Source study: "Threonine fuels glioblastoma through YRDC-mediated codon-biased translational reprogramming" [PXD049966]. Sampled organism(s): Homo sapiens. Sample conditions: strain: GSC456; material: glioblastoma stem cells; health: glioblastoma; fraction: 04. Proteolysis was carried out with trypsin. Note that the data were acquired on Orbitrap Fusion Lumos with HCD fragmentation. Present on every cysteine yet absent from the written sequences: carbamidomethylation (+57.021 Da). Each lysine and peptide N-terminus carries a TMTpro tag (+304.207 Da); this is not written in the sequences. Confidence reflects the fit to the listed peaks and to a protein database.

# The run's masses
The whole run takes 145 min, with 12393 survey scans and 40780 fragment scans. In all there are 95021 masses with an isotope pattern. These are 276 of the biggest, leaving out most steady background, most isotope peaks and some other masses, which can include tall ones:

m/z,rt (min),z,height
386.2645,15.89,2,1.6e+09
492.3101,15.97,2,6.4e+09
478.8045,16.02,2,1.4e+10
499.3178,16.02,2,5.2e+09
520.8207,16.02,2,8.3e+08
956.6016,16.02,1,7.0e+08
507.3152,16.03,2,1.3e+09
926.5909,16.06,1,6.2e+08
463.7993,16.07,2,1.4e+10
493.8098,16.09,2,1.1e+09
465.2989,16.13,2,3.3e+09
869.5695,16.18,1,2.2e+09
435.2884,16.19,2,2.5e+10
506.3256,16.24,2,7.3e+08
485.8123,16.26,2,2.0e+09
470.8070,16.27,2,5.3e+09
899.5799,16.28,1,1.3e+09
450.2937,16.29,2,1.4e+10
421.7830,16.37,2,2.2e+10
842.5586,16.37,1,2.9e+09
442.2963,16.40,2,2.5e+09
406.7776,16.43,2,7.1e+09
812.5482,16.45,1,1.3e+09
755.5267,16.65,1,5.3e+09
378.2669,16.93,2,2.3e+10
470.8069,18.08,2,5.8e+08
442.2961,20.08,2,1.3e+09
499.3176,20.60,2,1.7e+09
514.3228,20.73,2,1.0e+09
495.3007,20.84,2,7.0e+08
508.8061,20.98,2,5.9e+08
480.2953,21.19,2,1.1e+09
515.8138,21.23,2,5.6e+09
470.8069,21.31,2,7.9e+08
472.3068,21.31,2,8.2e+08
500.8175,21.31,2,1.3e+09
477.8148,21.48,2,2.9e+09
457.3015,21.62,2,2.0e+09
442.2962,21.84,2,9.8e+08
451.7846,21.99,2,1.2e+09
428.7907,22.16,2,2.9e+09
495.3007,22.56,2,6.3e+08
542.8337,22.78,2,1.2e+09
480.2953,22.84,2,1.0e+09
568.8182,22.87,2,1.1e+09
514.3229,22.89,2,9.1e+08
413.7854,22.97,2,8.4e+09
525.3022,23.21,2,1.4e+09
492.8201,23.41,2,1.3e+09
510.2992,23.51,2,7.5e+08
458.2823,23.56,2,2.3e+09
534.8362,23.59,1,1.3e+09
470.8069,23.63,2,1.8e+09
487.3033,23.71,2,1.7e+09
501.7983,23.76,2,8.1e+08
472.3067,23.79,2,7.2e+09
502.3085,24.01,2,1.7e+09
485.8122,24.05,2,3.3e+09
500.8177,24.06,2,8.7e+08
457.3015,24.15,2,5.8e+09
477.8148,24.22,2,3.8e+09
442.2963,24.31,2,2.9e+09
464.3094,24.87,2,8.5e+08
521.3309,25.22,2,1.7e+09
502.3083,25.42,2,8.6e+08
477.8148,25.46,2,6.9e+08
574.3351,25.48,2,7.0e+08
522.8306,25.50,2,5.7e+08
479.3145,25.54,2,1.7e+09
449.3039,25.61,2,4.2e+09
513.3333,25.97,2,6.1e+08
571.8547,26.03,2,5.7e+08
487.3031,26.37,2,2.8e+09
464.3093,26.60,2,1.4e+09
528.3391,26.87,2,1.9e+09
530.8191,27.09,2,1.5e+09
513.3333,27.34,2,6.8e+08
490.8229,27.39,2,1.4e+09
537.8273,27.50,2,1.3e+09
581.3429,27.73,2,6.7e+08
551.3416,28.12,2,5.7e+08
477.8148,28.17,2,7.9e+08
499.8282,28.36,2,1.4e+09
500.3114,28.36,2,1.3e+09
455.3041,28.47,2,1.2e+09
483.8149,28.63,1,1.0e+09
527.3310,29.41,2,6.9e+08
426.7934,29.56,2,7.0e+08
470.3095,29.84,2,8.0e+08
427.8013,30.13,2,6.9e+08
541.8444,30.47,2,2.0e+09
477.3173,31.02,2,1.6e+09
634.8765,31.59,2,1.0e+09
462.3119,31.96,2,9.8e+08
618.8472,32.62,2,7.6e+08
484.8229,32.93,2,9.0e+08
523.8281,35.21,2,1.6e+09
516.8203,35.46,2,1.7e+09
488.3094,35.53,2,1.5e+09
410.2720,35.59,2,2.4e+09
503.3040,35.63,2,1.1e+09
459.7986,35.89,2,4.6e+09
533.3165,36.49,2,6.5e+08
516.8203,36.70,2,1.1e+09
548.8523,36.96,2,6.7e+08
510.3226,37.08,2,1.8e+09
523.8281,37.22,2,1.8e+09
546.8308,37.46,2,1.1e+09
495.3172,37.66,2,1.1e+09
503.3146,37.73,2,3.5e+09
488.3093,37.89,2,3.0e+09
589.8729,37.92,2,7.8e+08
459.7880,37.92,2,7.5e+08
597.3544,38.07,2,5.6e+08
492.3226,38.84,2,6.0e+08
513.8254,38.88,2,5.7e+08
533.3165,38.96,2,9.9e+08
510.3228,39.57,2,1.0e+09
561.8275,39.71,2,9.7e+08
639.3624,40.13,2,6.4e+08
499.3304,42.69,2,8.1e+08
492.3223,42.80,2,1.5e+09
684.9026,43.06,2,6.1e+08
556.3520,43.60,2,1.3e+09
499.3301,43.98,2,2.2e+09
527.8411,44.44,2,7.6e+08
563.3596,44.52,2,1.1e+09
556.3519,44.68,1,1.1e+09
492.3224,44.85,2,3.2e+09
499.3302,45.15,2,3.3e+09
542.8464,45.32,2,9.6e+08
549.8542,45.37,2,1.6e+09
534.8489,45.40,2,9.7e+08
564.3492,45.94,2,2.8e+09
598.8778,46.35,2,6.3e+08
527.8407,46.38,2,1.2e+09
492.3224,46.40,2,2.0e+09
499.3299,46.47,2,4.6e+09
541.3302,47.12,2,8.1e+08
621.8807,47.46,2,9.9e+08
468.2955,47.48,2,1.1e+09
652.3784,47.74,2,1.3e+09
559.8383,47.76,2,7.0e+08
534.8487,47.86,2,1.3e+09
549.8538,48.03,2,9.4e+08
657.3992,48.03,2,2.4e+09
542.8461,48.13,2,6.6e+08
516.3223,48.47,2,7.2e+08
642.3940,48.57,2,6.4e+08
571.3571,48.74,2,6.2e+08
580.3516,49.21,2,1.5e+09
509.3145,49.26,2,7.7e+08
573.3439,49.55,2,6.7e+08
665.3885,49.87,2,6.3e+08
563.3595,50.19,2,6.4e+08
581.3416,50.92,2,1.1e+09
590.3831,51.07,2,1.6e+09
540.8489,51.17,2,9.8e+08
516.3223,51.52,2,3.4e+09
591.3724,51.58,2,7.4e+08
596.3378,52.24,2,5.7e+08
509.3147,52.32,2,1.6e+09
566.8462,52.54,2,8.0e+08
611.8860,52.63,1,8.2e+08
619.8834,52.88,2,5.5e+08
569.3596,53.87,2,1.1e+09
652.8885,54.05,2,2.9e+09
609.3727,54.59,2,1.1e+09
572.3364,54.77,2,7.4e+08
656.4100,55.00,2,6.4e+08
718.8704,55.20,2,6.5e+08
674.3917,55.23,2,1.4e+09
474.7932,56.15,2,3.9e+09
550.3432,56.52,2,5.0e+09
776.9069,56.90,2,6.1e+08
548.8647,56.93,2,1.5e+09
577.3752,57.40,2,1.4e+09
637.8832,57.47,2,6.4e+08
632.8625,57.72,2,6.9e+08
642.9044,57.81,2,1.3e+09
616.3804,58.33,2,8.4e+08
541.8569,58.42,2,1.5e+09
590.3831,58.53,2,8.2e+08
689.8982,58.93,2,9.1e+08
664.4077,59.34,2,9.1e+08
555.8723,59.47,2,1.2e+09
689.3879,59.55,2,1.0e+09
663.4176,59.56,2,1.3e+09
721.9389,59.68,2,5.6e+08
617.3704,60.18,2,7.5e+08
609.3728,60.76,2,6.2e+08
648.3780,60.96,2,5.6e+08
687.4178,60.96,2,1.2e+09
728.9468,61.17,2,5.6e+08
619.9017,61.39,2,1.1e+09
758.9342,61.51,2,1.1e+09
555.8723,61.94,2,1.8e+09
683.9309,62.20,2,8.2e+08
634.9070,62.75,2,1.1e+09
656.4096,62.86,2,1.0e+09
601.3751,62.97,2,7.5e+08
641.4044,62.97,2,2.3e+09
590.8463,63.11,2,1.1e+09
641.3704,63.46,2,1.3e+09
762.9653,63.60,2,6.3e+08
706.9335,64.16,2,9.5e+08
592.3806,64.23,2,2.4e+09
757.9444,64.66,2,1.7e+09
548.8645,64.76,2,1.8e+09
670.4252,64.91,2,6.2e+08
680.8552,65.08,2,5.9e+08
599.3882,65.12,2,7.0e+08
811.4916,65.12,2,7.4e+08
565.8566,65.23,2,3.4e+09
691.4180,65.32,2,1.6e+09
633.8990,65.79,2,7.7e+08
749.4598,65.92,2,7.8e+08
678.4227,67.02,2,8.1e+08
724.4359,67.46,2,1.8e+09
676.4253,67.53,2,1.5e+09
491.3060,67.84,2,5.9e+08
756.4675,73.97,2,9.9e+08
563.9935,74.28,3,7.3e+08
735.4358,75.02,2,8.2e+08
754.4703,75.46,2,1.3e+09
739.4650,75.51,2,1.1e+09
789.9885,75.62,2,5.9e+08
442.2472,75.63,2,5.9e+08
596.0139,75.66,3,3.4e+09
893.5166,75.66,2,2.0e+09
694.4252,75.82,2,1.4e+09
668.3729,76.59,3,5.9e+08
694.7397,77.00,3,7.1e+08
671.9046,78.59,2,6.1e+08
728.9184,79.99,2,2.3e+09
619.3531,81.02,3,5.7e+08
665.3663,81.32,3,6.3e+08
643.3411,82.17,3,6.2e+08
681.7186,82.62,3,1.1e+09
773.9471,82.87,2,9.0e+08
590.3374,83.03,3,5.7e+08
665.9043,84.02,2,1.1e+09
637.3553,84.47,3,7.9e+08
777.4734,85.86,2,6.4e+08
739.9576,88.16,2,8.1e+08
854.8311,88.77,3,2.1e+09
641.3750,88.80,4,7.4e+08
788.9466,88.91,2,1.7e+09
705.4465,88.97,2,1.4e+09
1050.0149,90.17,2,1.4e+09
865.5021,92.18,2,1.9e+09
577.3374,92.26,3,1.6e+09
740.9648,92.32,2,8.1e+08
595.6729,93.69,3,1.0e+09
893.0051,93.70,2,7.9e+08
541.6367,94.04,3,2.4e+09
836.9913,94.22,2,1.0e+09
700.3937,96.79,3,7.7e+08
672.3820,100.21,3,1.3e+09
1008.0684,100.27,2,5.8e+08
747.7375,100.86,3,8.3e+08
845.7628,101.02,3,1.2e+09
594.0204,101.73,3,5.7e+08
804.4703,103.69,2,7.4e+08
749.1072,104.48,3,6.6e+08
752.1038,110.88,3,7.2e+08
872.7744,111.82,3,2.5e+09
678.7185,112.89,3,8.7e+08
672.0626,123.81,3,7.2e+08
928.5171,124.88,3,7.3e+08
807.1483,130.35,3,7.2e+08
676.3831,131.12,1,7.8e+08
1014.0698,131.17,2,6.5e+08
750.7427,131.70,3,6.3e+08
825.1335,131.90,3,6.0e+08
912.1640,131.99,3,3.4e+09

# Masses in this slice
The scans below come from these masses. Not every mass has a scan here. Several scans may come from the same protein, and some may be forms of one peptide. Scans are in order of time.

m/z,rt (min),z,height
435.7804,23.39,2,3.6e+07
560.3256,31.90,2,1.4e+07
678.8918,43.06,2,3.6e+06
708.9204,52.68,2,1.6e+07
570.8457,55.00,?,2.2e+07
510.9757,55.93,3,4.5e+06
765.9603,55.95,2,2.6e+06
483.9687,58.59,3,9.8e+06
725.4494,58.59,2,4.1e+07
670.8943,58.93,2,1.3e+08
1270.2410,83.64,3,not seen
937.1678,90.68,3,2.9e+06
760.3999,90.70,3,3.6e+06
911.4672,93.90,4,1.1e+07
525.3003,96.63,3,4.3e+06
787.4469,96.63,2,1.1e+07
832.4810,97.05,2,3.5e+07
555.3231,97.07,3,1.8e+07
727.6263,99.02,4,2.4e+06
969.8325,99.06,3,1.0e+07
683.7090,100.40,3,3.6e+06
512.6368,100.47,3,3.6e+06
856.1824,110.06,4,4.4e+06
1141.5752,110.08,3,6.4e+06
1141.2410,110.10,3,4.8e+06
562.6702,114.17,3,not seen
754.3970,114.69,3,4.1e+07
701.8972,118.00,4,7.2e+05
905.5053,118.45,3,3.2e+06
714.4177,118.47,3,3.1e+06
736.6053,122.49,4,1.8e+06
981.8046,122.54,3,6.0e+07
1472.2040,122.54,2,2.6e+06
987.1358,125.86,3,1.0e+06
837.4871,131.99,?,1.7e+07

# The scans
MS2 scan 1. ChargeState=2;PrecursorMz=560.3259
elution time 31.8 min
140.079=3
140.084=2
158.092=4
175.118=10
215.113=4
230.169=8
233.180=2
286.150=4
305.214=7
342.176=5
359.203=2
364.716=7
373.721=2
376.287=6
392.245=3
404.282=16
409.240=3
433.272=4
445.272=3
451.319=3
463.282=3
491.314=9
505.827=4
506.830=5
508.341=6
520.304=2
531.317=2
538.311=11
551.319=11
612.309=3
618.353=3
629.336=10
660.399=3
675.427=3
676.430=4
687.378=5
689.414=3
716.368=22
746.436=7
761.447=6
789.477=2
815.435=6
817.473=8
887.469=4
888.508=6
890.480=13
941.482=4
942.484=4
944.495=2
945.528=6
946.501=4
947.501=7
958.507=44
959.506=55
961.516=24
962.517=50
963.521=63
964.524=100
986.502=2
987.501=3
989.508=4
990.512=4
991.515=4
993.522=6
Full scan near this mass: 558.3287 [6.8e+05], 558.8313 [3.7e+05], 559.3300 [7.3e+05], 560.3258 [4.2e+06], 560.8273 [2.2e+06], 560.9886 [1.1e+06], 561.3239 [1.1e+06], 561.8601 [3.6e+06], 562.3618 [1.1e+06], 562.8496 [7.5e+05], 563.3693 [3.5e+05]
Fragment annotation: 175.118 is y1, 629.336 is y7, 716.368 is y8, 404.282 is b1, 491.314 is b2, 689.414 is b4, 746.436 is b5, 817.473 is b6, 888.508 is b7, 945.528 is b8, 158.092 is y1-NH3, 215.113 is y2-NH3, 286.150 is y3-NH3, 612.309 is y7-NH3, 376.287 is a1, 789.477 is a6, 551.319 is prec-H2O 2+, 305.214 is intact tag
Candidates, best first:
  VSPTGAAGR (prob. 99%)

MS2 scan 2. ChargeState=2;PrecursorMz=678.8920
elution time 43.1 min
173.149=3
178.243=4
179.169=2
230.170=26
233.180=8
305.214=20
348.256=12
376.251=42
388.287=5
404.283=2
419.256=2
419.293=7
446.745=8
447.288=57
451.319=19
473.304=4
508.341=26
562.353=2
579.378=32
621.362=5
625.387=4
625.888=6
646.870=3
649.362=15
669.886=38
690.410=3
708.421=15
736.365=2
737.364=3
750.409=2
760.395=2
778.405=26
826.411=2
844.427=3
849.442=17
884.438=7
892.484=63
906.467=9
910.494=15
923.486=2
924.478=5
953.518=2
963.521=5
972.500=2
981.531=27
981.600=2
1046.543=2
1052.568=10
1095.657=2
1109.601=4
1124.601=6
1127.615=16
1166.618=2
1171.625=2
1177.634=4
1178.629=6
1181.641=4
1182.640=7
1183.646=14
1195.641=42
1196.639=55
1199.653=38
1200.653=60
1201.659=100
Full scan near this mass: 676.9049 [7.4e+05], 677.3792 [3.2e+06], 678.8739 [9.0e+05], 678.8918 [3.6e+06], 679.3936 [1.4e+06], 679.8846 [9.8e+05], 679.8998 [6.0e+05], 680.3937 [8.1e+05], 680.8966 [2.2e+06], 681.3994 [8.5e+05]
Fragment annotation: 451.319 is y1, 508.341 is y2, 579.378 is y3, 708.421 is y4, 910.494 is y5, 981.531 is y6, 376.251 is b1, 447.288 is b2, 649.362 is b3, 778.405 is b4, 849.442 is b5, 906.467 is b6, 562.353 is y3-NH3, 690.410 is y4-H2O, 892.484 is y5-H2O, 446.745 is y5-H2O 2+, 963.521 is y6-H2O, 760.395 is b4-H2O, 348.256 is a1, 419.293 is a2, 621.362 is a3, 750.409 is a4, 669.886 is prec-H2O 2+, 305.214 is intact tag
Candidates, best first:
  AAW[Oxidation]EAGK (prob. 90%)

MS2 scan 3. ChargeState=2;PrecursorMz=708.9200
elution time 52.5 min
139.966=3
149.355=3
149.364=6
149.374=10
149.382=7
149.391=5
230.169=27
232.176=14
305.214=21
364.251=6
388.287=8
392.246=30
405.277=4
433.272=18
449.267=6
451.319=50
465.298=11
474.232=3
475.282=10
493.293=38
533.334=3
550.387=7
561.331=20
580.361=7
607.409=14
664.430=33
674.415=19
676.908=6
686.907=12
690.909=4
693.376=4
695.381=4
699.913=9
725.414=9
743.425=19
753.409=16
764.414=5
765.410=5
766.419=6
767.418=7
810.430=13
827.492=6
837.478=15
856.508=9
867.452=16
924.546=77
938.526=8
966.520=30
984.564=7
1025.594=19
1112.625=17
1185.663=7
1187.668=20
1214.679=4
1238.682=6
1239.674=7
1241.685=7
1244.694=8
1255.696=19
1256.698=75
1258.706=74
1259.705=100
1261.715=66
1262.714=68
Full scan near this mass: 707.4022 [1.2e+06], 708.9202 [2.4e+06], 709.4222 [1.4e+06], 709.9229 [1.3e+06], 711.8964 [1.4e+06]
Fragment annotation: 451.319 is y1, 550.387 is y2, 607.409 is y3, 664.430 is y4, 827.492 is y5, 924.546 is y6, 1025.594 is y7, 392.246 is b1, 493.293 is b2, 753.409 is b4, 810.430 is b5, 867.452 is b6, 966.520 is b7, 475.282 is b2-H2O, 364.251 is a1, 465.298 is a2, 725.414 is a4, 938.526 is a7, 699.913 is prec-H2O 2+, 474.232 is internal PYGGV, 305.214 is intact tag
Candidates, best first:
  STPYGGVK (prob. 99%)

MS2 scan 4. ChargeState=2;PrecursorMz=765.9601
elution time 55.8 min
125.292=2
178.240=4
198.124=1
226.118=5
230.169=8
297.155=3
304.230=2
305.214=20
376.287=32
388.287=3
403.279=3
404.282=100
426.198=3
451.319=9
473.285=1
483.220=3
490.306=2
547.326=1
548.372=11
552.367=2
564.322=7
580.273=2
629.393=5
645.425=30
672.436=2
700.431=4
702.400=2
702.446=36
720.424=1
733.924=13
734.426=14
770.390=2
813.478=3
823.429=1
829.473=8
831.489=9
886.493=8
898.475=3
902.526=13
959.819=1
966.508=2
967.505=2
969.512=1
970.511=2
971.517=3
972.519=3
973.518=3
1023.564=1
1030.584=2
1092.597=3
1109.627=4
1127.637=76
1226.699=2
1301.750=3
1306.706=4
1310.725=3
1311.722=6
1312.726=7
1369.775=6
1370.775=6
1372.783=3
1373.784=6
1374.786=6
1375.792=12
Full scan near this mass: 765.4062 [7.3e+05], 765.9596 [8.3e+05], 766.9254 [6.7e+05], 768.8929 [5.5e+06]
Fragment annotation: 451.319 is y1, 548.372 is y2, 645.425 is y3, 702.446 is y4, 831.489 is y5, 902.526 is y6, 1030.584 is y7, 1127.637 is y8, 564.322 is y8 2+, 404.282 is b1, 629.393 is b3, 700.431 is b4, 829.473 is b5, 886.493 is b6, 813.478 is y5-H2O, 1109.627 is y8-H2O, 376.287 is a1, 672.436 is a4, 198.124 is internal PQ-CO, 226.118 is internal PQ, 297.155 is internal PQA, 426.198 is internal PQAE, 483.220 is internal PQAEG, 580.273 is internal PQAEGP, 305.214 is intact tag
Candidates, best first:
  VPQAEGPPK (prob. 99%)

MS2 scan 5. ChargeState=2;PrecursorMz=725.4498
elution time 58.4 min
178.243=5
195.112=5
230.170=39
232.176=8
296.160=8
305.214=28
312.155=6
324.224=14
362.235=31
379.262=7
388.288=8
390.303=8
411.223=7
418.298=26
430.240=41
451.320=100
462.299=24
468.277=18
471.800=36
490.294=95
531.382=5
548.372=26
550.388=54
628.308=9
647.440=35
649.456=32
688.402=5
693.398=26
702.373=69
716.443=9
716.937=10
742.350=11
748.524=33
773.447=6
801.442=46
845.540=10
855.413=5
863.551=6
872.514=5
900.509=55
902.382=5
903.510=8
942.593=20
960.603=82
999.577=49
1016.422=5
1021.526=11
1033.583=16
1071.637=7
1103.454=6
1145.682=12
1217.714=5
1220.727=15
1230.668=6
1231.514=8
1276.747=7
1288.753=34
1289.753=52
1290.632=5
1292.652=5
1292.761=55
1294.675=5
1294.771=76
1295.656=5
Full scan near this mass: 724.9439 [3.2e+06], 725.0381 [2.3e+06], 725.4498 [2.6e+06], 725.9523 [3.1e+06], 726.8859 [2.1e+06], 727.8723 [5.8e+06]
Fragment annotation: 451.320 is y1, 550.388 is y2, 649.456 is y3, 748.524 is y4, 863.551 is y5, 960.603 is y6, 362.235 is b1, 490.294 is b2, 702.373 is b4, 801.442 is b5, 900.509 is b6, 999.577 is b7, 845.540 is y5-H2O, 942.593 is y6-H2O, 471.800 is y6-H2O 2+, 1071.637 is y7-NH3, 462.299 is a2, 773.447 is a5, 872.514 is a6, 716.443 is prec-H2O 2+, 716.937 is prec-NH3 2+, 312.155 is internal PDV, 411.223 is internal PDVV, 305.214 is intact tag
Candidates, best first:
  GQPDVVVK (prob. 99%)

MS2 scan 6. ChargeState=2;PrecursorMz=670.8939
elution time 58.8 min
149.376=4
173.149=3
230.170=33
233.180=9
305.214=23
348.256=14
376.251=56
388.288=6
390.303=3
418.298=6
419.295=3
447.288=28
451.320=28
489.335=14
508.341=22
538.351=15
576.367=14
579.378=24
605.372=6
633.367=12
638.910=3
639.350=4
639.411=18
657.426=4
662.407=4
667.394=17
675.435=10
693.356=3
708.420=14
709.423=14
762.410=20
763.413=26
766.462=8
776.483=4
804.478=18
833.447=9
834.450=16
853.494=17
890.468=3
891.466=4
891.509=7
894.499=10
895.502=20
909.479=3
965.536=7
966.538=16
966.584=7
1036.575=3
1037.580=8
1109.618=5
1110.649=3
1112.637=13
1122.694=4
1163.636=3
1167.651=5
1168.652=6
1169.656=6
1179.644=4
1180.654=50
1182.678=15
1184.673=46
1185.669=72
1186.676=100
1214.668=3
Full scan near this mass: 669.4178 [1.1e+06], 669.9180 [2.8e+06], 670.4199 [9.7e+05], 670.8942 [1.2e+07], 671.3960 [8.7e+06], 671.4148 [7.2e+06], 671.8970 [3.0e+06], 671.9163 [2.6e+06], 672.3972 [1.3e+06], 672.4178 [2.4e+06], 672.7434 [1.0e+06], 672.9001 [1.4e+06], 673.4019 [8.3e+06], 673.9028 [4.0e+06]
Compared with scan 2, the neutral mass is about 16.00 Da lighter. The peaks in common include scan 2's b1, b2, y1, y2, y3 and y4. Moved by the same mass: that scan's b3 to 633.367, b4 to 762.410, b5 to 833.447, b6 to 890.468, y5 to 894.499.
Fragment annotation: 451.320 is y1, 508.341 is y2, 579.378 is y3, 708.420 is y4, 894.499 is y5, 965.536 is y6, 376.251 is b1, 447.288 is b2, 633.367 is b3, 762.410 is b4, 833.447 is b5, 890.468 is b6, 348.256 is a1, 419.295 is a2, 605.372 is a3, 305.214 is intact tag
Candidates, best first:
  AAWEAGK (prob. 99%)

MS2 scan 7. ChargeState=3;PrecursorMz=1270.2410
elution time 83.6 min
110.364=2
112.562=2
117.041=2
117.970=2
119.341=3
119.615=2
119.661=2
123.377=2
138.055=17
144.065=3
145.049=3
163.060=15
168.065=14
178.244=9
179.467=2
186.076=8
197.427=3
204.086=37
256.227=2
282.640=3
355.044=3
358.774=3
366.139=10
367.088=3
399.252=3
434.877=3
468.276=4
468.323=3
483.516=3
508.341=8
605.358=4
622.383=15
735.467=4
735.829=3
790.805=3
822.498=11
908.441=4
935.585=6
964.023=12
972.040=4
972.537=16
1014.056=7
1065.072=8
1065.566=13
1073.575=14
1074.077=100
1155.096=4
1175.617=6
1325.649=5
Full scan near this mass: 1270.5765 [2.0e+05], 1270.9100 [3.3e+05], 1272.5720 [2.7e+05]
Fragment annotation: 508.341 is y2, 622.383 is y3, 735.467 is y4, 822.498 is y5, 935.585 is y6, 468.276 is b1, 908.441 is b4, 605.358 is y3-NH3, 138.055 is ox HexNAc fragment, 144.065 is ox HexNAc fragment, 168.065 is ox HexNAc-2H2O, 186.076 is ox HexNAc-H2O, 204.086 is ox HexNAc, 366.139 is ox HexHexNAc, 972.537 is Y0 2+, 1074.077 is Y1 2+, 1175.617 is Y2 2+
Candidates, best first:
  YYN[Glycan:HexNAc2Hex9]YTLSINGK (prob. 90%)

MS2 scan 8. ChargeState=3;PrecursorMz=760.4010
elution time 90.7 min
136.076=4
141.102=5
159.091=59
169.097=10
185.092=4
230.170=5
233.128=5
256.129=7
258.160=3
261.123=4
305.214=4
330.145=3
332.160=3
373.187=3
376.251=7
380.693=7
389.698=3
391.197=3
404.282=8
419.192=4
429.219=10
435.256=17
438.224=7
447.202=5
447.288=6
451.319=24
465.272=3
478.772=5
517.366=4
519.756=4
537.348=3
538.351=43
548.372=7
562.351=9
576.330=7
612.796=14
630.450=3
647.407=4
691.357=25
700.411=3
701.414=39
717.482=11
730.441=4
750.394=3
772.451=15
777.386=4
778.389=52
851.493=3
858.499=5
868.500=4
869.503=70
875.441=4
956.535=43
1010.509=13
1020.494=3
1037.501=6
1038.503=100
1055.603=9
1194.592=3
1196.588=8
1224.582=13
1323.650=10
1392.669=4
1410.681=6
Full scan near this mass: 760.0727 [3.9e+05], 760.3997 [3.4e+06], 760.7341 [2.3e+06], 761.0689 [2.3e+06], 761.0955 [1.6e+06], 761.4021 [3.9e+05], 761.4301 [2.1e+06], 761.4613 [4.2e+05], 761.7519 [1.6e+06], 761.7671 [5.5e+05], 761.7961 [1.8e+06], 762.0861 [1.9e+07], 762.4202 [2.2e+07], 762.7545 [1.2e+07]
Fragment annotation: 451.319 is y1, 538.351 is y2, 701.414 is y3, 772.451 is y4, 869.503 is y5, 435.256 is y5 2+, 956.535 is y6, 478.772 is y6 2+, 1055.603 is y7, 376.251 is b1, 447.288 is b2, 576.330 is b3, 691.357 is b4, 778.389 is b5, 875.441 is b6, 1038.503 is b7, 1224.582 is b8, 1323.650 is b9, 1410.681 is b10, 851.493 is y5-H2O, 1020.494 is b7-H2O, 1392.669 is b10-H2O, 750.394 is a5, 1010.509 is a7, 1196.588 is a8, 141.102 is internal PA-CO, 169.097 is internal PA, 185.092 is internal SP, 233.128 is internal PY-CO, 256.129 is internal SPA, 261.123 is internal PY, 332.160 is internal PAY, 373.187 is internal WVS, 419.192 is internal SPAY, 447.202 is internal PYW, 136.076 is imm. Y, 159.091 is imm. W, 305.214 is intact tag
Candidates, best first:
  AAEDSPYWVSPAYSK (prob. 99%)

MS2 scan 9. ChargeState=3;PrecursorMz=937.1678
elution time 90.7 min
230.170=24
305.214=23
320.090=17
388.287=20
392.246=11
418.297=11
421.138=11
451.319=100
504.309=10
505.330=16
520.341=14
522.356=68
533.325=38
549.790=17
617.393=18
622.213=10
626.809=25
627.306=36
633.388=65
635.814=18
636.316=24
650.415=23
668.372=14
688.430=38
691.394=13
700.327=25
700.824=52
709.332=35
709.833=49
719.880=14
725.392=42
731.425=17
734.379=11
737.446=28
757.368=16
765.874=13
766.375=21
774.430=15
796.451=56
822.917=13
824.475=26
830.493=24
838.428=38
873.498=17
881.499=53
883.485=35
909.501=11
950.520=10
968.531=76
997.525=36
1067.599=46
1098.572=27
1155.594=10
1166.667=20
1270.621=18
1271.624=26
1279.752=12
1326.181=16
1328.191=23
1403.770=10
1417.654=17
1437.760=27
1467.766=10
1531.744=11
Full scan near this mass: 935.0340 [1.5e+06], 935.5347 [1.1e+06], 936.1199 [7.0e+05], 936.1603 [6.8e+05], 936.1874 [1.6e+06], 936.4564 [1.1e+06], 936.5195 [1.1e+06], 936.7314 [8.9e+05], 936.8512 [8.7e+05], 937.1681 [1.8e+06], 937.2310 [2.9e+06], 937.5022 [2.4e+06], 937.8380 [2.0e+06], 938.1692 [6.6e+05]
Fragment annotation: 451.319 is y1, 522.356 is y2, 650.415 is y3, 737.446 is y4, 824.475 is y5, 881.499 is y6, 968.531 is y7, 1067.599 is y8, 1166.667 is y9, 1279.752 is y10, 392.246 is b1, 505.330 is b2, 633.388 is b3, 796.451 is b4, 883.485 is b5, 997.525 is b6, 1098.572 is b7, 1155.594 is b8, 1270.621 is b9, 1417.654 is b10, 950.520 is y7-H2O, 320.090 is internal GDM[Oxidation], 421.138 is internal TGDM[Oxidation], 305.214 is intact tag, 1271.624 is b9 isotope
Candidates, best first:
  SLQYSNTGDM[Oxidation]ILVVSGSSQAK (prob. 99%)
Likely co-fragmented peptide: IDPTVTM[Oxidation]M[Oxidation]QVEEKPDVTYSDVGGCK, 4+, precursor 936.73. Ions: 533.325 is b2, 668.372 is y3, 725.392 is y4, 731.425 is b4, 830.493 is b5

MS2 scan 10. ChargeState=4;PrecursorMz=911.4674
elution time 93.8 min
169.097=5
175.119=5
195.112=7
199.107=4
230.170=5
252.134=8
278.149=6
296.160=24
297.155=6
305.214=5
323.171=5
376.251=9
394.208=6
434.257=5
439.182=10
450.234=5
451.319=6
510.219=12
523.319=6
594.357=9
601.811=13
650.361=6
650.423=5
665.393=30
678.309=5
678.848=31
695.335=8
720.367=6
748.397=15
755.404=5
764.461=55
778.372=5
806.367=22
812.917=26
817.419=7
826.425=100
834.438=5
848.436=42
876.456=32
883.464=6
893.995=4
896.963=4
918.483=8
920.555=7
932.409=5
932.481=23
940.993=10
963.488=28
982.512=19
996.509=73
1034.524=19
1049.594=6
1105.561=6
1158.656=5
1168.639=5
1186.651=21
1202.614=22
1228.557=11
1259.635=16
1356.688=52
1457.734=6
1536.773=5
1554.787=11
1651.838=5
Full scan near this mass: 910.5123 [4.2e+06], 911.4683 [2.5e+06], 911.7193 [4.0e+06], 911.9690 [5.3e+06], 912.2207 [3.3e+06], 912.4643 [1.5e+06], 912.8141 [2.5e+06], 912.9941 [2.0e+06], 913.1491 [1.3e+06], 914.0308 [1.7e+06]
Fragment annotation: 175.119 is y1, 650.361 is y5, 876.456 is y7, 963.488 is y8, 1034.524 is y9, 1105.561 is y10, 1202.614 is y11, 601.811 is y11 2+, 1259.635 is y12, 1356.688 is y13, 678.848 is y13 2+, 1457.734 is y14, 1554.787 is y15, 1651.838 is y16, 826.425 is y16 2+, 376.251 is b1, 523.319 is b2, 594.357 is b3, 665.393 is b4, 764.461 is b5, 1049.594 is b8, 1186.651 is b9, 755.404 is b12 2+, 812.917 is b13 2+, 848.436 is b14 2+, 896.963 is b15 2+, 932.481 is b16 2+, 996.509 is b17 2+, 720.367 is y14-H2O 2+, 1536.773 is y15-H2O, 817.419 is y16-H2O 2+, 1168.639 is b9-H2O, 1158.656 is a9, 169.097 is internal AP, 195.112 is internal PP, 199.107 is internal PT, 252.134 is internal PGP, 278.149 is internal PPT-H2O, 296.160 is internal PPT, 297.155 is internal PAQ, 323.171 is internal QPP, 394.208 is internal PAQP, 439.182 is internal PPED, 450.234 is internal PPTPG, 510.219 is internal PPEDA, 305.214 is intact tag
Candidates, best first:
  AFAAVPTSHPPEDAPAQPPTPGPAASPEQLSFR (prob. 99%)

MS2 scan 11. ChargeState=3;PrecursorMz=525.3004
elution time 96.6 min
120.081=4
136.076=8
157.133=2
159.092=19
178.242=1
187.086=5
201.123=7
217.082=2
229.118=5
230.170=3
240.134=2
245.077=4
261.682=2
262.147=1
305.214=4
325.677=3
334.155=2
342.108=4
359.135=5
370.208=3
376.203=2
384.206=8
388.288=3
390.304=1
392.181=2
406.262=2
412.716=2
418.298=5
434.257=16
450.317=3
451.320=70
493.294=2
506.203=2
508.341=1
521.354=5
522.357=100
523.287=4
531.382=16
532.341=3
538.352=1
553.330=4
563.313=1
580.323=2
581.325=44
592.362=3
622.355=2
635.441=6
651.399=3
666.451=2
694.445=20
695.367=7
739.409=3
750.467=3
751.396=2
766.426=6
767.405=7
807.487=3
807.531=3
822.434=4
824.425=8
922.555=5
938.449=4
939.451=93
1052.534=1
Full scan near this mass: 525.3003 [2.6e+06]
Fragment annotation: 451.320 is y1, 522.357 is y2, 261.682 is y2 2+, 635.441 is y3, 750.467 is y4, 807.487 is y5, 434.257 is b1, 581.325 is b2, 767.405 is b3, 824.425 is b4, 939.451 is b5, 1052.534 is b6, 563.313 is b2-H2O, 406.262 is a1, 553.330 is a2, 739.409 is a3, 201.123 is internal DI-CO, 229.118 is internal DI, 334.155 is internal FW, 359.135 is internal WGD, 506.203 is internal FWGD, 120.081 is imm. F, 159.092 is imm. W, 305.214 is intact tag
Candidates, best first:
  EFWGDIAK (prob. 99%)

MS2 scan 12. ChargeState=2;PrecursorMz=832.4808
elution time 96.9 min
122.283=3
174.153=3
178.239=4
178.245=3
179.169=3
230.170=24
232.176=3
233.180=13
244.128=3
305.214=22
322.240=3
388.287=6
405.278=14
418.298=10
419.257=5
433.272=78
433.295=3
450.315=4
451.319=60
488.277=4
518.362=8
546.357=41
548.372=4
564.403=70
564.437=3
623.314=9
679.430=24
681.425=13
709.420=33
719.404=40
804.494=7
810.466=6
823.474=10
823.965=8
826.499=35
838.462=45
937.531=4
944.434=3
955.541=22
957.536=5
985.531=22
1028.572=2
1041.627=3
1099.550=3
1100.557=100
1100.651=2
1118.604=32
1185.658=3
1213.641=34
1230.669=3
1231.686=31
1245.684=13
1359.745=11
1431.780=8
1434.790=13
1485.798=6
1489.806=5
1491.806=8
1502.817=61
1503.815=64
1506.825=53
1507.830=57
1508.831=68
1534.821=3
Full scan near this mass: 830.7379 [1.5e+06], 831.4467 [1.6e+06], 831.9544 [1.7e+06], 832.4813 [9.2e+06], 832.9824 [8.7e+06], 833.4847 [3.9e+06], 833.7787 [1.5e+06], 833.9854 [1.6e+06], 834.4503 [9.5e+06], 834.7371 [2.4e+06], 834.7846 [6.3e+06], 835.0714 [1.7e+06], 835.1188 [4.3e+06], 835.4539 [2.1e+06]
Fragment annotation: 451.319 is y1, 564.403 is y2, 679.430 is y3, 826.499 is y4, 955.541 is y5, 1118.604 is y6, 1231.686 is y7, 433.272 is b1, 546.357 is b2, 709.420 is b3, 838.462 is b4, 985.531 is b5, 1100.557 is b6, 1213.641 is b7, 937.531 is y5-H2O, 405.278 is a1, 518.362 is a2, 681.425 is a3, 810.466 is a4, 957.536 is a5, 823.474 is prec-H2O 2+, 823.965 is prec-NH3 2+, 305.214 is intact tag
Candidates, best first:
  QLYEFDIK (prob. 99%)

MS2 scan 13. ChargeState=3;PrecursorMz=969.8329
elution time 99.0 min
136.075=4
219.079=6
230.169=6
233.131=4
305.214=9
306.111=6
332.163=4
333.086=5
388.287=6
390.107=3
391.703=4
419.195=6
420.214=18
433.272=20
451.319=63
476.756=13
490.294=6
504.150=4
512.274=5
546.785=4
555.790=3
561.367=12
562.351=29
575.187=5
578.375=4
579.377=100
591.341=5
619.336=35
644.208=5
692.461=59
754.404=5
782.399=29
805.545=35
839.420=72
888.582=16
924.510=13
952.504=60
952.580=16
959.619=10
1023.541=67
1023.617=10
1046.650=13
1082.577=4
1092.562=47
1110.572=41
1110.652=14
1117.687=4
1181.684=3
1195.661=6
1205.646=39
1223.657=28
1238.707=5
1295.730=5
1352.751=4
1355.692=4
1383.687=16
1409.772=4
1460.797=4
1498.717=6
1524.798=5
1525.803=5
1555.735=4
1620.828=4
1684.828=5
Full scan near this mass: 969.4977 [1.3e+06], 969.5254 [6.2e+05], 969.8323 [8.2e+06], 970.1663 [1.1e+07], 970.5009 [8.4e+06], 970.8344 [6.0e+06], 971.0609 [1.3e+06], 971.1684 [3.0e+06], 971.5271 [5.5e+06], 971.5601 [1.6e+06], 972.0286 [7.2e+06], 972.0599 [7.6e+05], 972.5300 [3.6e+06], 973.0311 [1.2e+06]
Fragment annotation: 451.319 is y1, 579.377 is y2, 692.461 is y3, 805.545 is y4, 952.580 is y5, 1023.617 is y6, 1110.652 is y7, 1181.684 is y8, 591.341 is y8 2+, 1238.707 is y9, 1295.730 is y10, 1352.751 is y11, 1409.772 is y12, 1524.798 is y13, 1684.828 is y14, 433.272 is b1, 490.294 is b2, 619.336 is b3, 782.399 is b4, 839.420 is b5, 952.504 is b6, 1023.541 is b7, 1110.572 is b8, 1223.657 is b9, 1383.687 is b10, 1498.717 is b11, 1555.735 is b12, 561.367 is y2-H2O, 562.351 is y2-NH3, 888.582 is y5-CH4SO, 959.619 is y6-CH4SO, 1046.650 is y7-CH4SO, 1117.687 is y8-CH4SO, 1460.797 is y13-CH4SO, 1620.828 is y14-CH4SO, 1092.562 is b8-H2O, 1205.646 is b9-H2O, 754.404 is a4, 924.510 is a6, 1082.577 is a8, 1195.661 is a9, 1355.692 is a10, 219.079 is internal AM[Oxidation], 306.111 is internal SAM[Oxidation], 332.163 is internal AM[Oxidation]L, 333.086 is internal CN[Deamidated]G, 390.107 is internal CN[Deamidated]GG, 419.195 is internal SAM[Oxidation]L, 136.075 is imm. Y, 305.214 is intact tag, 1525.803 is y13 isotope
Candidates, best first:
  QGEYGLASICN[Deamidated]GGGGASAM[Oxidation]LIQK (prob. 99%)

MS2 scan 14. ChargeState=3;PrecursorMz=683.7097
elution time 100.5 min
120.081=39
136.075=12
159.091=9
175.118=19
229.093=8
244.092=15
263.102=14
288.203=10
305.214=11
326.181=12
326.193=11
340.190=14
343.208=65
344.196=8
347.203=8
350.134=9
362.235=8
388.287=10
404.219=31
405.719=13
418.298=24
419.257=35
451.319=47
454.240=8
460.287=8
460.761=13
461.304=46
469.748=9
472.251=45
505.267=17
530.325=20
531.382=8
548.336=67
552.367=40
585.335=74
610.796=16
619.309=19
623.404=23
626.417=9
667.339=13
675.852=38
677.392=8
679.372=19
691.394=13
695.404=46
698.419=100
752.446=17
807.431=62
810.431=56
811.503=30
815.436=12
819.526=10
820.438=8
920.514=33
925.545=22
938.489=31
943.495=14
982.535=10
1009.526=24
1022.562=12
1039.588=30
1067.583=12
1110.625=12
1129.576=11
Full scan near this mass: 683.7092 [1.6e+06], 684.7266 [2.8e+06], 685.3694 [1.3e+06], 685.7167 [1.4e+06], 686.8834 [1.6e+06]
Fragment annotation: 175.118 is y1, 343.208 is y3, 472.251 is y4, 585.335 is y5, 698.419 is y6, 811.503 is y7, 925.545 is y8, 1039.588 is y9, 1110.625 is y10, 362.235 is b1, 461.304 is b2, 548.336 is b3, 695.404 is b4, 810.431 is b5, 938.489 is b6, 1009.526 is b7, 326.181 is y3-NH3, 454.240 is y4-H2O, 1022.562 is y9-NH3, 530.325 is b3-H2O, 677.392 is b4-H2O, 229.093 is internal NN, 244.092 is internal DQ, 263.102 is internal FD, 350.134 is internal SFD, 120.081 is imm. F, 305.214 is intact tag
Candidates, best first:
  GVSFDQANNLLIEPAR via the M+1 peak (prob. 99%)

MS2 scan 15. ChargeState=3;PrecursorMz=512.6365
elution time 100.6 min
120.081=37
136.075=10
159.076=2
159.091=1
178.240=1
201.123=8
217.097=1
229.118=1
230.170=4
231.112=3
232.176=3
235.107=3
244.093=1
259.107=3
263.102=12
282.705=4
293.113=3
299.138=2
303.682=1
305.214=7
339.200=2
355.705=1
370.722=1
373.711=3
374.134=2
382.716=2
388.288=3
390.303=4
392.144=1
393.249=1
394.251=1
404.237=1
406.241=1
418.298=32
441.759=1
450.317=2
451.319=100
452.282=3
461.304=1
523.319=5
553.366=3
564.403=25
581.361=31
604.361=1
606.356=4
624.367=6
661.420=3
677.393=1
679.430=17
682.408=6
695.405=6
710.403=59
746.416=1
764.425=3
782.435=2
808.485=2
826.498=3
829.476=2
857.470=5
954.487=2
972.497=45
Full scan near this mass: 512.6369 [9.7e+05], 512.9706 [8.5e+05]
Relative to scan 12, this peptide measures about 128.06 Da lighter. The peaks in common include scan 12's y1, y2, y3 and y4. Shifted by that mass: that scan's b2 to 418.298 (b1 here), b3 to 581.361 (b2 here), b4 to 710.403 (b3 here), b5 to 857.470 (b4 here), b6 to 972.497 (b5 here).
Fragment annotation: 451.319 is y1, 564.403 is y2, 282.705 is y2 2+, 679.430 is y3, 826.498 is y4, 418.298 is b1, 581.361 is b2, 710.403 is b3, 857.470 is b4, 972.497 is b5, 661.420 is y3-H2O, 808.485 is y4-H2O, 954.487 is b5-H2O, 390.303 is a1, 553.366 is a2, 682.408 is a3, 829.476 is a4, 201.123 is internal DI-CO, 229.118 is internal DI, 235.107 is internal FD-CO, 263.102 is internal FD, 293.113 is internal YE, 374.134 is internal EFD-H2O, 392.144 is internal EFD, 120.081 is imm. F, 136.075 is imm. Y, 305.214 is intact tag
Candidates, best first:
  LYEFDIK (prob. 99%)

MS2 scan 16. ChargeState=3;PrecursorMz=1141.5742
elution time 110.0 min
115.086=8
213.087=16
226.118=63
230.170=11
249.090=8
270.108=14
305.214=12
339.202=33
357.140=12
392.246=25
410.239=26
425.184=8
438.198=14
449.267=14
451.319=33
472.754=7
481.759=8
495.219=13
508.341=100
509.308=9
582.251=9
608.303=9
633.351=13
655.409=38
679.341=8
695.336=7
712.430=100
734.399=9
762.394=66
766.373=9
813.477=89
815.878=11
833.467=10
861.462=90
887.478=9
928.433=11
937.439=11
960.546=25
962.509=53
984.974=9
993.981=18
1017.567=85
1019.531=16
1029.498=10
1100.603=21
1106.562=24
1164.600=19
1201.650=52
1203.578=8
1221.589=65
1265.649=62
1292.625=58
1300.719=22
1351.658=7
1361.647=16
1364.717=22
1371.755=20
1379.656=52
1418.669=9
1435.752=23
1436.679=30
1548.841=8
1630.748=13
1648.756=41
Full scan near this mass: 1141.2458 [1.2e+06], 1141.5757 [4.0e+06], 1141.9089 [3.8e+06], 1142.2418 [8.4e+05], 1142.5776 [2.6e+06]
Fragment annotation: 451.319 is y1, 508.341 is y2, 655.409 is y3, 712.430 is y4, 813.477 is y5, 960.546 is y6, 1017.567 is y7, 1164.600 is y8, 1265.649 is y9, 1364.717 is y10, 1435.752 is y11, 1548.841 is y12, 887.478 is y14 2+, 392.246 is b1, 449.267 is b2, 633.351 is b4, 762.394 is b5, 861.462 is b6, 962.509 is b7, 1019.531 is b8, 1106.562 is b9, 1221.589 is b10, 1292.625 is b11, 1379.656 is b12, 1436.679 is b13, 1648.756 is b15, 1100.603 is y8-CH4SO, 1201.650 is y9-CH4SO, 1300.719 is y10-CH4SO, 1371.755 is y11-CH4SO, 1203.578 is b10-H2O, 1361.647 is b12-H2O, 1418.669 is b13-H2O, 1630.748 is b15-H2O, 734.399 is a5, 833.467 is a6, 1351.658 is a12, 213.087 is internal PD, 226.118 is internal PQ, 249.090 is internal TM[Oxidation], 270.108 is internal GPD, 339.202 is internal PQL, 357.140 is internal SGPD, 410.239 is internal PQLA, 438.198 is internal PDPQ, 509.308 is internal PQLAV, 305.214 is intact tag
Candidates, best first:
  SGPSEVTGSDASGPDPQLAVTM[Oxidation]GFTGFGK via the M+1 peak (prob. 99%)

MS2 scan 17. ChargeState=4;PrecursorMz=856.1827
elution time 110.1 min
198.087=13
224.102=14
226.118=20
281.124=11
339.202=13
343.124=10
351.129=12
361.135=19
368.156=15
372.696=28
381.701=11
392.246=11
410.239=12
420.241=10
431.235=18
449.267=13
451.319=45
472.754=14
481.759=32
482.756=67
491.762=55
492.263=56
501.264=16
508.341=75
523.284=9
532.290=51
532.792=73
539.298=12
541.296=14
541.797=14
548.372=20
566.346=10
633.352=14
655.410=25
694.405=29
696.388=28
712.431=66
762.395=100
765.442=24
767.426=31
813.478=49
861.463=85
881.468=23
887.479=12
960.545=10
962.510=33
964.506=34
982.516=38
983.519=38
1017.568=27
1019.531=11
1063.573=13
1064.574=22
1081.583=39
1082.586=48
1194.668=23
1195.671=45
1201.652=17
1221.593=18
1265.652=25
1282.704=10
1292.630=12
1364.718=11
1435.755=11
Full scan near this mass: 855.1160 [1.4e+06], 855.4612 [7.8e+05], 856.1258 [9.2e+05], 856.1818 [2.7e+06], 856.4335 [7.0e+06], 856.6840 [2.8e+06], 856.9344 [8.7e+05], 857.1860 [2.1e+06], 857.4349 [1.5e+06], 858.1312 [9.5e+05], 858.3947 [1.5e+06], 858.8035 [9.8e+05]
Fragment annotation: 451.319 is y1, 508.341 is y2, 655.410 is y3, 712.431 is y4, 813.478 is y5, 960.545 is y6, 1017.568 is y7, 1265.652 is y9, 1364.718 is y10, 1435.755 is y11, 887.479 is y14 2+, 392.246 is b1, 449.267 is b2, 633.352 is b4, 762.395 is b5, 861.463 is b6, 962.510 is b7, 1019.531 is b8, 1221.593 is b10, 1292.630 is b11, 1201.652 is y9-CH4SO, 339.202 is internal PQL, 361.135 is internal TGSD, 410.239 is internal PQLA
Candidates, best first:
  SGPSEVTGSDASGPDPQLAVTM[Oxidation]GFTGFGK (prob. 99%)

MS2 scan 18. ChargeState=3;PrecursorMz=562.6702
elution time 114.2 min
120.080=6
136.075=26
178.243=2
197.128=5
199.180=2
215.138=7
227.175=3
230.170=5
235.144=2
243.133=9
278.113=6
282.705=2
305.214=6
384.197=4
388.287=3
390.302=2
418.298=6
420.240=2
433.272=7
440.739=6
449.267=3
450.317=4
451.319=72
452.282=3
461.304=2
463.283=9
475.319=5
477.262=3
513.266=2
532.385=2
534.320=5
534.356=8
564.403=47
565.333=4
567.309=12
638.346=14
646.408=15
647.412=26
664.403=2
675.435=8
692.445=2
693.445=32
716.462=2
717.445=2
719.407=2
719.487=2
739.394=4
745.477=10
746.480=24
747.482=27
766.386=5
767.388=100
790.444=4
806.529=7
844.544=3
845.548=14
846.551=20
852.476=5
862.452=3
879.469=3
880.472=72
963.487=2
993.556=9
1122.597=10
Fragment annotation: 451.319 is y1, 564.403 is y2, 282.705 is y2 2+, 693.445 is y3, 806.529 is y4, 452.282 is b1, 567.309 is b2, 638.346 is b3, 767.388 is b4, 880.472 is b5, 993.556 is b6, 1122.597 is b7, 675.435 is y3-H2O, 739.394 is a4, 852.476 is a5, 199.180 is internal LL-CO, 215.138 is internal EL-CO, 227.175 is internal LL, 243.133 is internal EL, 120.080 is imm. F, 305.214 is intact tag
Candidates, best first:
  FDAELLEIK (prob. 99%)

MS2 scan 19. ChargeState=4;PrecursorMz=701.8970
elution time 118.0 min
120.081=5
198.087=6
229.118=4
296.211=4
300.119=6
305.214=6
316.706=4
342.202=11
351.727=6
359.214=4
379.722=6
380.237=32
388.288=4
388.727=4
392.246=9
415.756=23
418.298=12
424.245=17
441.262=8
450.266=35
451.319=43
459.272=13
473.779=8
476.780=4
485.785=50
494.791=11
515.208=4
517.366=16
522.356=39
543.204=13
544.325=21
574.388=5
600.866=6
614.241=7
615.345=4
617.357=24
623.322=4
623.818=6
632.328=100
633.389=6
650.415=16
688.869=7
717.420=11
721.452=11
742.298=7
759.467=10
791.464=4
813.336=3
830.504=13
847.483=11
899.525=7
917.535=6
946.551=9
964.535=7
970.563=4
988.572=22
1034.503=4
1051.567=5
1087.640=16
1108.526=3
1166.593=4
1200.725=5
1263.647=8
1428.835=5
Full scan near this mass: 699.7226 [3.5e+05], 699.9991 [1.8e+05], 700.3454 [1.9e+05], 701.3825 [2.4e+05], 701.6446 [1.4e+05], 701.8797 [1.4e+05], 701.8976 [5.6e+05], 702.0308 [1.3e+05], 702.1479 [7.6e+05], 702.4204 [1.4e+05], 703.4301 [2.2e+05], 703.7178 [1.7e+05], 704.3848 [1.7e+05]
Fragment annotation: no assignments
Candidates, best first: not identified

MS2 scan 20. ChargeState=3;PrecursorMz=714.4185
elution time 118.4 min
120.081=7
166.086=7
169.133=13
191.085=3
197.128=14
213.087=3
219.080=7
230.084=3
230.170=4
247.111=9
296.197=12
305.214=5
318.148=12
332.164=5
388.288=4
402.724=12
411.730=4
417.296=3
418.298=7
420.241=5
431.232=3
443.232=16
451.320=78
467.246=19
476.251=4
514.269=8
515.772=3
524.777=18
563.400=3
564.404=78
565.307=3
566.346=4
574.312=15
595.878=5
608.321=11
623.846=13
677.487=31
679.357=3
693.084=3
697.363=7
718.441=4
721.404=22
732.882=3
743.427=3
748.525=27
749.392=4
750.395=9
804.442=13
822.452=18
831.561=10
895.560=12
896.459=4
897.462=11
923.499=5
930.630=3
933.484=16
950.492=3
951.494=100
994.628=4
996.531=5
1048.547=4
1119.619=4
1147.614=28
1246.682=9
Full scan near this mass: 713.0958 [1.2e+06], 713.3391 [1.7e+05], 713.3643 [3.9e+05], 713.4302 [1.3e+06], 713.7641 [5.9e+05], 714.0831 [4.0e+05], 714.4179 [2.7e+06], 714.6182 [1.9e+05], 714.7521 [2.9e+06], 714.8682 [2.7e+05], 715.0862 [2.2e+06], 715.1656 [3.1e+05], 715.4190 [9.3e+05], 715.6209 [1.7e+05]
Fragment annotation: 451.320 is y1, 564.404 is y2, 677.487 is y3, 748.525 is y4, 895.560 is y5, 994.628 is y6, 595.878 is y8 2+, 420.241 is b1, 608.321 is b3, 721.404 is b4, 822.452 is b5, 951.494 is b6, 1048.547 is b7, 1147.614 is b8, 1246.682 is b9, 831.561 is y5-CH4SO, 930.630 is y6-CH4SO, 804.442 is b5-H2O, 933.484 is b6-H2O, 923.499 is a6, 1119.619 is a8, 693.084 is prec-CH4SO 3+, 169.133 is internal PV-CO, 191.085 is internal M[Oxidation]A-CO, 197.128 is internal PV, 219.080 is internal M[Oxidation]A, 247.111 is internal VM[Oxidation], 296.197 is internal PVV, 318.148 is internal VM[Oxidation]A, 332.164 is internal M[Oxidation]AL, 431.232 is internal VM[Oxidation]AL, 443.232 is internal PVVM[Oxidation], 514.269 is internal PVVM[Oxidation]A, 305.214 is intact tag
Candidates, best first:
  DSTLTEPVVM[Oxidation]ALLK (prob. 99%)

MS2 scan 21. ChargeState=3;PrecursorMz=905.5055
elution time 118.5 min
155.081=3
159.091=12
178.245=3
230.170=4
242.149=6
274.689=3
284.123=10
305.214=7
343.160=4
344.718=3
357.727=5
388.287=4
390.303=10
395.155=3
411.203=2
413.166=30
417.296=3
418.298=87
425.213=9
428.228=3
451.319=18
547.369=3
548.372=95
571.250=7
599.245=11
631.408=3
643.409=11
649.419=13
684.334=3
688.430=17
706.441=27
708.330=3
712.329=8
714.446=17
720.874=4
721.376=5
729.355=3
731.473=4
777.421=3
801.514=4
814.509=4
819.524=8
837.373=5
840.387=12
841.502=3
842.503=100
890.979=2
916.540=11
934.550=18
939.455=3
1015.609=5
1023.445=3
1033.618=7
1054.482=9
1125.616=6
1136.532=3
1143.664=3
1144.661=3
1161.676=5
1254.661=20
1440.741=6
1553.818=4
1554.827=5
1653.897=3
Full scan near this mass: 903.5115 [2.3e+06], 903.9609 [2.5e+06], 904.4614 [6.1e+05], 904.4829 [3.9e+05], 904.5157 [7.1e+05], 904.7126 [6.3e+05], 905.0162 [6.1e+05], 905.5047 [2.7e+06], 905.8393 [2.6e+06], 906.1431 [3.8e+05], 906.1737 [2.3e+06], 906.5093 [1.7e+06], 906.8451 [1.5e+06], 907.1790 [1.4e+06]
Fragment annotation: 451.319 is y1, 548.372 is y2, 274.689 is y2 2+, 649.419 is y3, 706.441 is y4, 819.524 is y5, 934.550 is y6, 1033.618 is y7, 1161.676 is y8, 418.298 is b1, 643.409 is b3, 714.446 is b4, 842.503 is b5, 1125.616 is b8, 1254.661 is b9, 1440.741 is b10, 1553.818 is b11, 631.408 is y3-H2O, 688.430 is y4-H2O, 344.718 is y4-H2O 2+, 801.514 is y5-H2O, 916.540 is y6-H2O, 1015.609 is y7-H2O, 1143.664 is y8-H2O, 1144.661 is y8-NH3, 390.303 is a1, 814.509 is a5, 155.081 is internal PG, 242.149 is internal LQ, 284.123 is internal PGE, 343.160 is internal QVD, 413.166 is internal PGEE, 425.213 is internal PQAQ, 428.228 is internal WLQ, 599.245 is internal PGEEW, 712.329 is internal PGEEWL, 159.091 is imm. W, 305.214 is intact tag, 1554.827 is b11 isotope
Candidates, best first:
  IPQAQPGEEWLQVDLGTPK (prob. 99%)

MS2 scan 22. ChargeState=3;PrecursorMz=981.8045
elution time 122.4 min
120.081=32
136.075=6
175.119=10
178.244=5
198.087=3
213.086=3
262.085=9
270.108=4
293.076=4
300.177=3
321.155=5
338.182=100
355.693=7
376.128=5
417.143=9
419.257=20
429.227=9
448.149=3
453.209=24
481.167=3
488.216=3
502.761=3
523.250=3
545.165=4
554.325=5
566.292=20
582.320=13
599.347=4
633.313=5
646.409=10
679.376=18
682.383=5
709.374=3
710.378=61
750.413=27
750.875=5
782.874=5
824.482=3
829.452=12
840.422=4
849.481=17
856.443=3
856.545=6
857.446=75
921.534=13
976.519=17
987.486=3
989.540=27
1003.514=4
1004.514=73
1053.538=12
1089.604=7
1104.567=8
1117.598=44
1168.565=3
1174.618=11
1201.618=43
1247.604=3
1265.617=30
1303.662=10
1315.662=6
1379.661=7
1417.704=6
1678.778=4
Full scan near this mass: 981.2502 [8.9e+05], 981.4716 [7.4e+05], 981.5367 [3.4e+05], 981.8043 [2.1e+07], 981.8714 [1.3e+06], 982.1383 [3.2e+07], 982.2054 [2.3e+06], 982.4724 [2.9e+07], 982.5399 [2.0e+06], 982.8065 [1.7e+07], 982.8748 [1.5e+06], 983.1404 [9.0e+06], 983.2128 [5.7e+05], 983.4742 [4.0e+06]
Fragment annotation: 175.119 is y1, 338.182 is y2, 453.209 is y3, 566.292 is y4, 679.376 is y5, 750.413 is y6, 849.481 is y7, 1053.538 is y9, 1168.565 is y10, 1265.617 is y11, 633.313 is y11 2+, 1379.661 is y12, 419.257 is b1, 582.320 is b2, 710.378 is b3, 857.446 is b4, 1004.514 is b5, 1117.598 is b6, 1174.618 is b7, 1303.662 is b8, 1417.704 is b9, 1678.778 is b11, 321.155 is y2-NH3, 989.540 is y9-CH4SO, 1104.567 is y10-CH4SO, 1201.618 is y11-CH4SO, 1247.604 is y11-H2O, 1315.662 is y12-CH4SO, 840.422 is b4-NH3, 987.486 is b5-NH3, 554.325 is a2, 682.383 is a3, 829.452 is a4, 976.519 is a5, 1089.604 is a6, 213.086 is internal PD, 262.085 is internal NM[Oxidation], 270.108 is internal PDG, 376.128 is internal NM[Oxidation]N, 417.143 is internal PDGM[Oxidation], 448.149 is internal GENM[Oxidation], 120.081 is imm. F, 136.075 is imm. Y
Candidates, best first:
  NYQFFIGENM[Oxidation]NPDGM[Oxidation]VALLDYR (prob. 99%)
Likely co-fragmented peptide: IIDPLPPIDHSEIDYPPFEK, 3+, precursor 981.87. Ions: 646.409 is b3, 824.482 is y4, 856.545 is b5, 921.534 is y5

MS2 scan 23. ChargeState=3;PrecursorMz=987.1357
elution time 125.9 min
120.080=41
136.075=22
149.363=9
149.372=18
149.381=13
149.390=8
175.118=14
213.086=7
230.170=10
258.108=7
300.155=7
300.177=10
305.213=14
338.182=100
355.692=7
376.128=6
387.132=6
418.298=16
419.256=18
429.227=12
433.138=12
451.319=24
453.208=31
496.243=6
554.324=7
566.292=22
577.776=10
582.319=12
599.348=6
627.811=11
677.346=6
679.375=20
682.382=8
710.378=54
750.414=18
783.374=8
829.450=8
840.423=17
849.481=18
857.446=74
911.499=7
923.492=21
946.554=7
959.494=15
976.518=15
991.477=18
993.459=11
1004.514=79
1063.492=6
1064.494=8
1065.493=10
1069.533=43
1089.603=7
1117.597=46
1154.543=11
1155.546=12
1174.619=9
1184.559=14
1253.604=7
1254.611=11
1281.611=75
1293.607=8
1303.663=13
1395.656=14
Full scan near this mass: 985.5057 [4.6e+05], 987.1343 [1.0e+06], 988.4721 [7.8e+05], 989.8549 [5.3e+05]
Relative to scan 22, this peptide measures about 15.99 Da heavier. The peaks in common include that scan's b8, y1, y2, y3, y4, y5, y6 and y7. Moved by the same mass: scan 22's y9 to 1069.533, y10 to 1184.559, y11 to 1281.611, y12 to 1395.656.
Fragment annotation: 175.118 is y1, 338.182 is y2, 453.208 is y3, 566.292 is y4, 679.375 is y5, 750.414 is y6, 849.481 is y7, 1069.533 is y9, 1184.559 is y10, 1281.611 is y11, 1395.656 is y12, 419.256 is b1, 582.319 is b2, 710.378 is b3, 857.446 is b4, 1004.514 is b5, 1117.597 is b6, 1174.619 is b7, 1303.663 is b8, 840.423 is b4-NH3, 554.324 is a2, 682.382 is a3, 829.450 is a4, 976.518 is a5, 1089.603 is a6, 213.086 is internal PD, 300.155 is internal IGE, 376.128 is internal NM[Oxidation]N, 433.138 is internal PDGM[Dioxidation], 120.080 is imm. F, 136.075 is imm. Y, 305.213 is intact tag
Candidates, best first:
  NYQFFIGENM[Oxidation]NPDGM[Dioxidation]VALLDYR (prob. 85%)

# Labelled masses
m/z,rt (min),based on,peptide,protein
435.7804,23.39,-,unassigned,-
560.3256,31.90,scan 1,VSPTGAAGR,SCRIB
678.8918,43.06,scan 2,AAW[Oxidation]EAGK,ACAT1
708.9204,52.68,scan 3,STPYGGVK,ACAT1
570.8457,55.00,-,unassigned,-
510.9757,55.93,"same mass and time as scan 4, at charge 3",VPQAEGPPK,SCRIB
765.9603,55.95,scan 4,VPQAEGPPK,SCRIB
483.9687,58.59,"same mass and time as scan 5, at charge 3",GQPDVVVK,ACAT1
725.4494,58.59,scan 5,GQPDVVVK,ACAT1
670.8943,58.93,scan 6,AAWEAGK,ACAT1
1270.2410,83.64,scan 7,YYN[Glycan:HexNAc2Hex9]YTLSINGK,GNS
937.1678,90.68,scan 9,SLQYSNTGDM[Oxidation]ILVVSGSSQAK,WDR70
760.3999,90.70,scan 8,AAEDSPYWVSPAYSK,WDR70
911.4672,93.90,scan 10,AFAAVPTSHPPEDAPAQPPTPGPAASPEQLSFR,SCRIB
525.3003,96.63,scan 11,EFWGDIAK,ACSS2
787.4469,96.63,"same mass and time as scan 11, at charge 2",EFWGDIAK,ACSS2
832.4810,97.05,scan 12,QLYEFDIK,GNS
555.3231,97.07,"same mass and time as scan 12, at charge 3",QLYEFDIK,GNS
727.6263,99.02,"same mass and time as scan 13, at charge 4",QGEYGLASICN[Deamidated]GGGGASAM[Oxidation]LIQK,ACAT1
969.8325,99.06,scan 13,QGEYGLASICN[Deamidated]GGGGASAM[Oxidation]LIQK,ACAT1
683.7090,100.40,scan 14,GVSFDQANNLLIEPAR via the M+1 peak,SCRIB
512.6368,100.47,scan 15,LYEFDIK,GNS
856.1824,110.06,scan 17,SGPSEVTGSDASGPDPQLAVTM[Oxidation]GFTGFGK,WDR70
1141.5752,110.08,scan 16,SGPSEVTGSDASGPDPQLAVTM[Oxidation]GFTGFGK via the M+1 peak,WDR70
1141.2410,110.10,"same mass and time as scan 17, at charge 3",SGPSEVTGSDASGPDPQLAVTM[Oxidation]GFTGFGK,WDR70
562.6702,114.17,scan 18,FDAELLEIK,RWDD1
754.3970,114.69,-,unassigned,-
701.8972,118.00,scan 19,unassigned,-
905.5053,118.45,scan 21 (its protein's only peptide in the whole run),IPQAQPGEEWLQVDLGTPK,NRP2 (rests on one peptide)
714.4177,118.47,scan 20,DSTLTEPVVM[Oxidation]ALLK,PPP2R5C (or a close relative)
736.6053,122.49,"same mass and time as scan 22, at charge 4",NYQFFIGENM[Oxidation]NPDGM[Oxidation]VALLDYR,TPT1
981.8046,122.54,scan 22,NYQFFIGENM[Oxidation]NPDGM[Oxidation]VALLDYR,TPT1
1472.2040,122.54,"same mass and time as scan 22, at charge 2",NYQFFIGENM[Oxidation]NPDGM[Oxidation]VALLDYR,TPT1
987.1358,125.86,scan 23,NYQFFIGENM[Oxidation]NPDGM[Dioxidation]VALLDYR,TPT1
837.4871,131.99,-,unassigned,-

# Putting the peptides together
- Scans 1, 4, 10 and 14: 4 peptides of Protein scribble homolog (SCRIB, Q14160). These scans cover residues 706-721, 1139-1147, 1323-1355 and 1367-1375 of its 1655 residues.
- Scans 2, 3, 5, 6 and 13: 4 peptides of Acetyl-CoA acetyltransferase, mitochondrial (ACAT1, P24752). These scans cover residues 167-174, 224-230, 244-251 and 404-426 of its 427 residues.
- Scans 7, 12 and 15: 3 peptides of N-acetylglucosamine-6-sulfatase (GNS, P15586). These scans cover residues 181-191 and 342-349 of its 552 residues.
- Scans 8, 9, 16 and 17: 3 peptides of WD repeat-containing protein 70 (WDR70, Q9NW82). These scans cover residues 4-32, 234-254 and 612-626 of its 654 residues.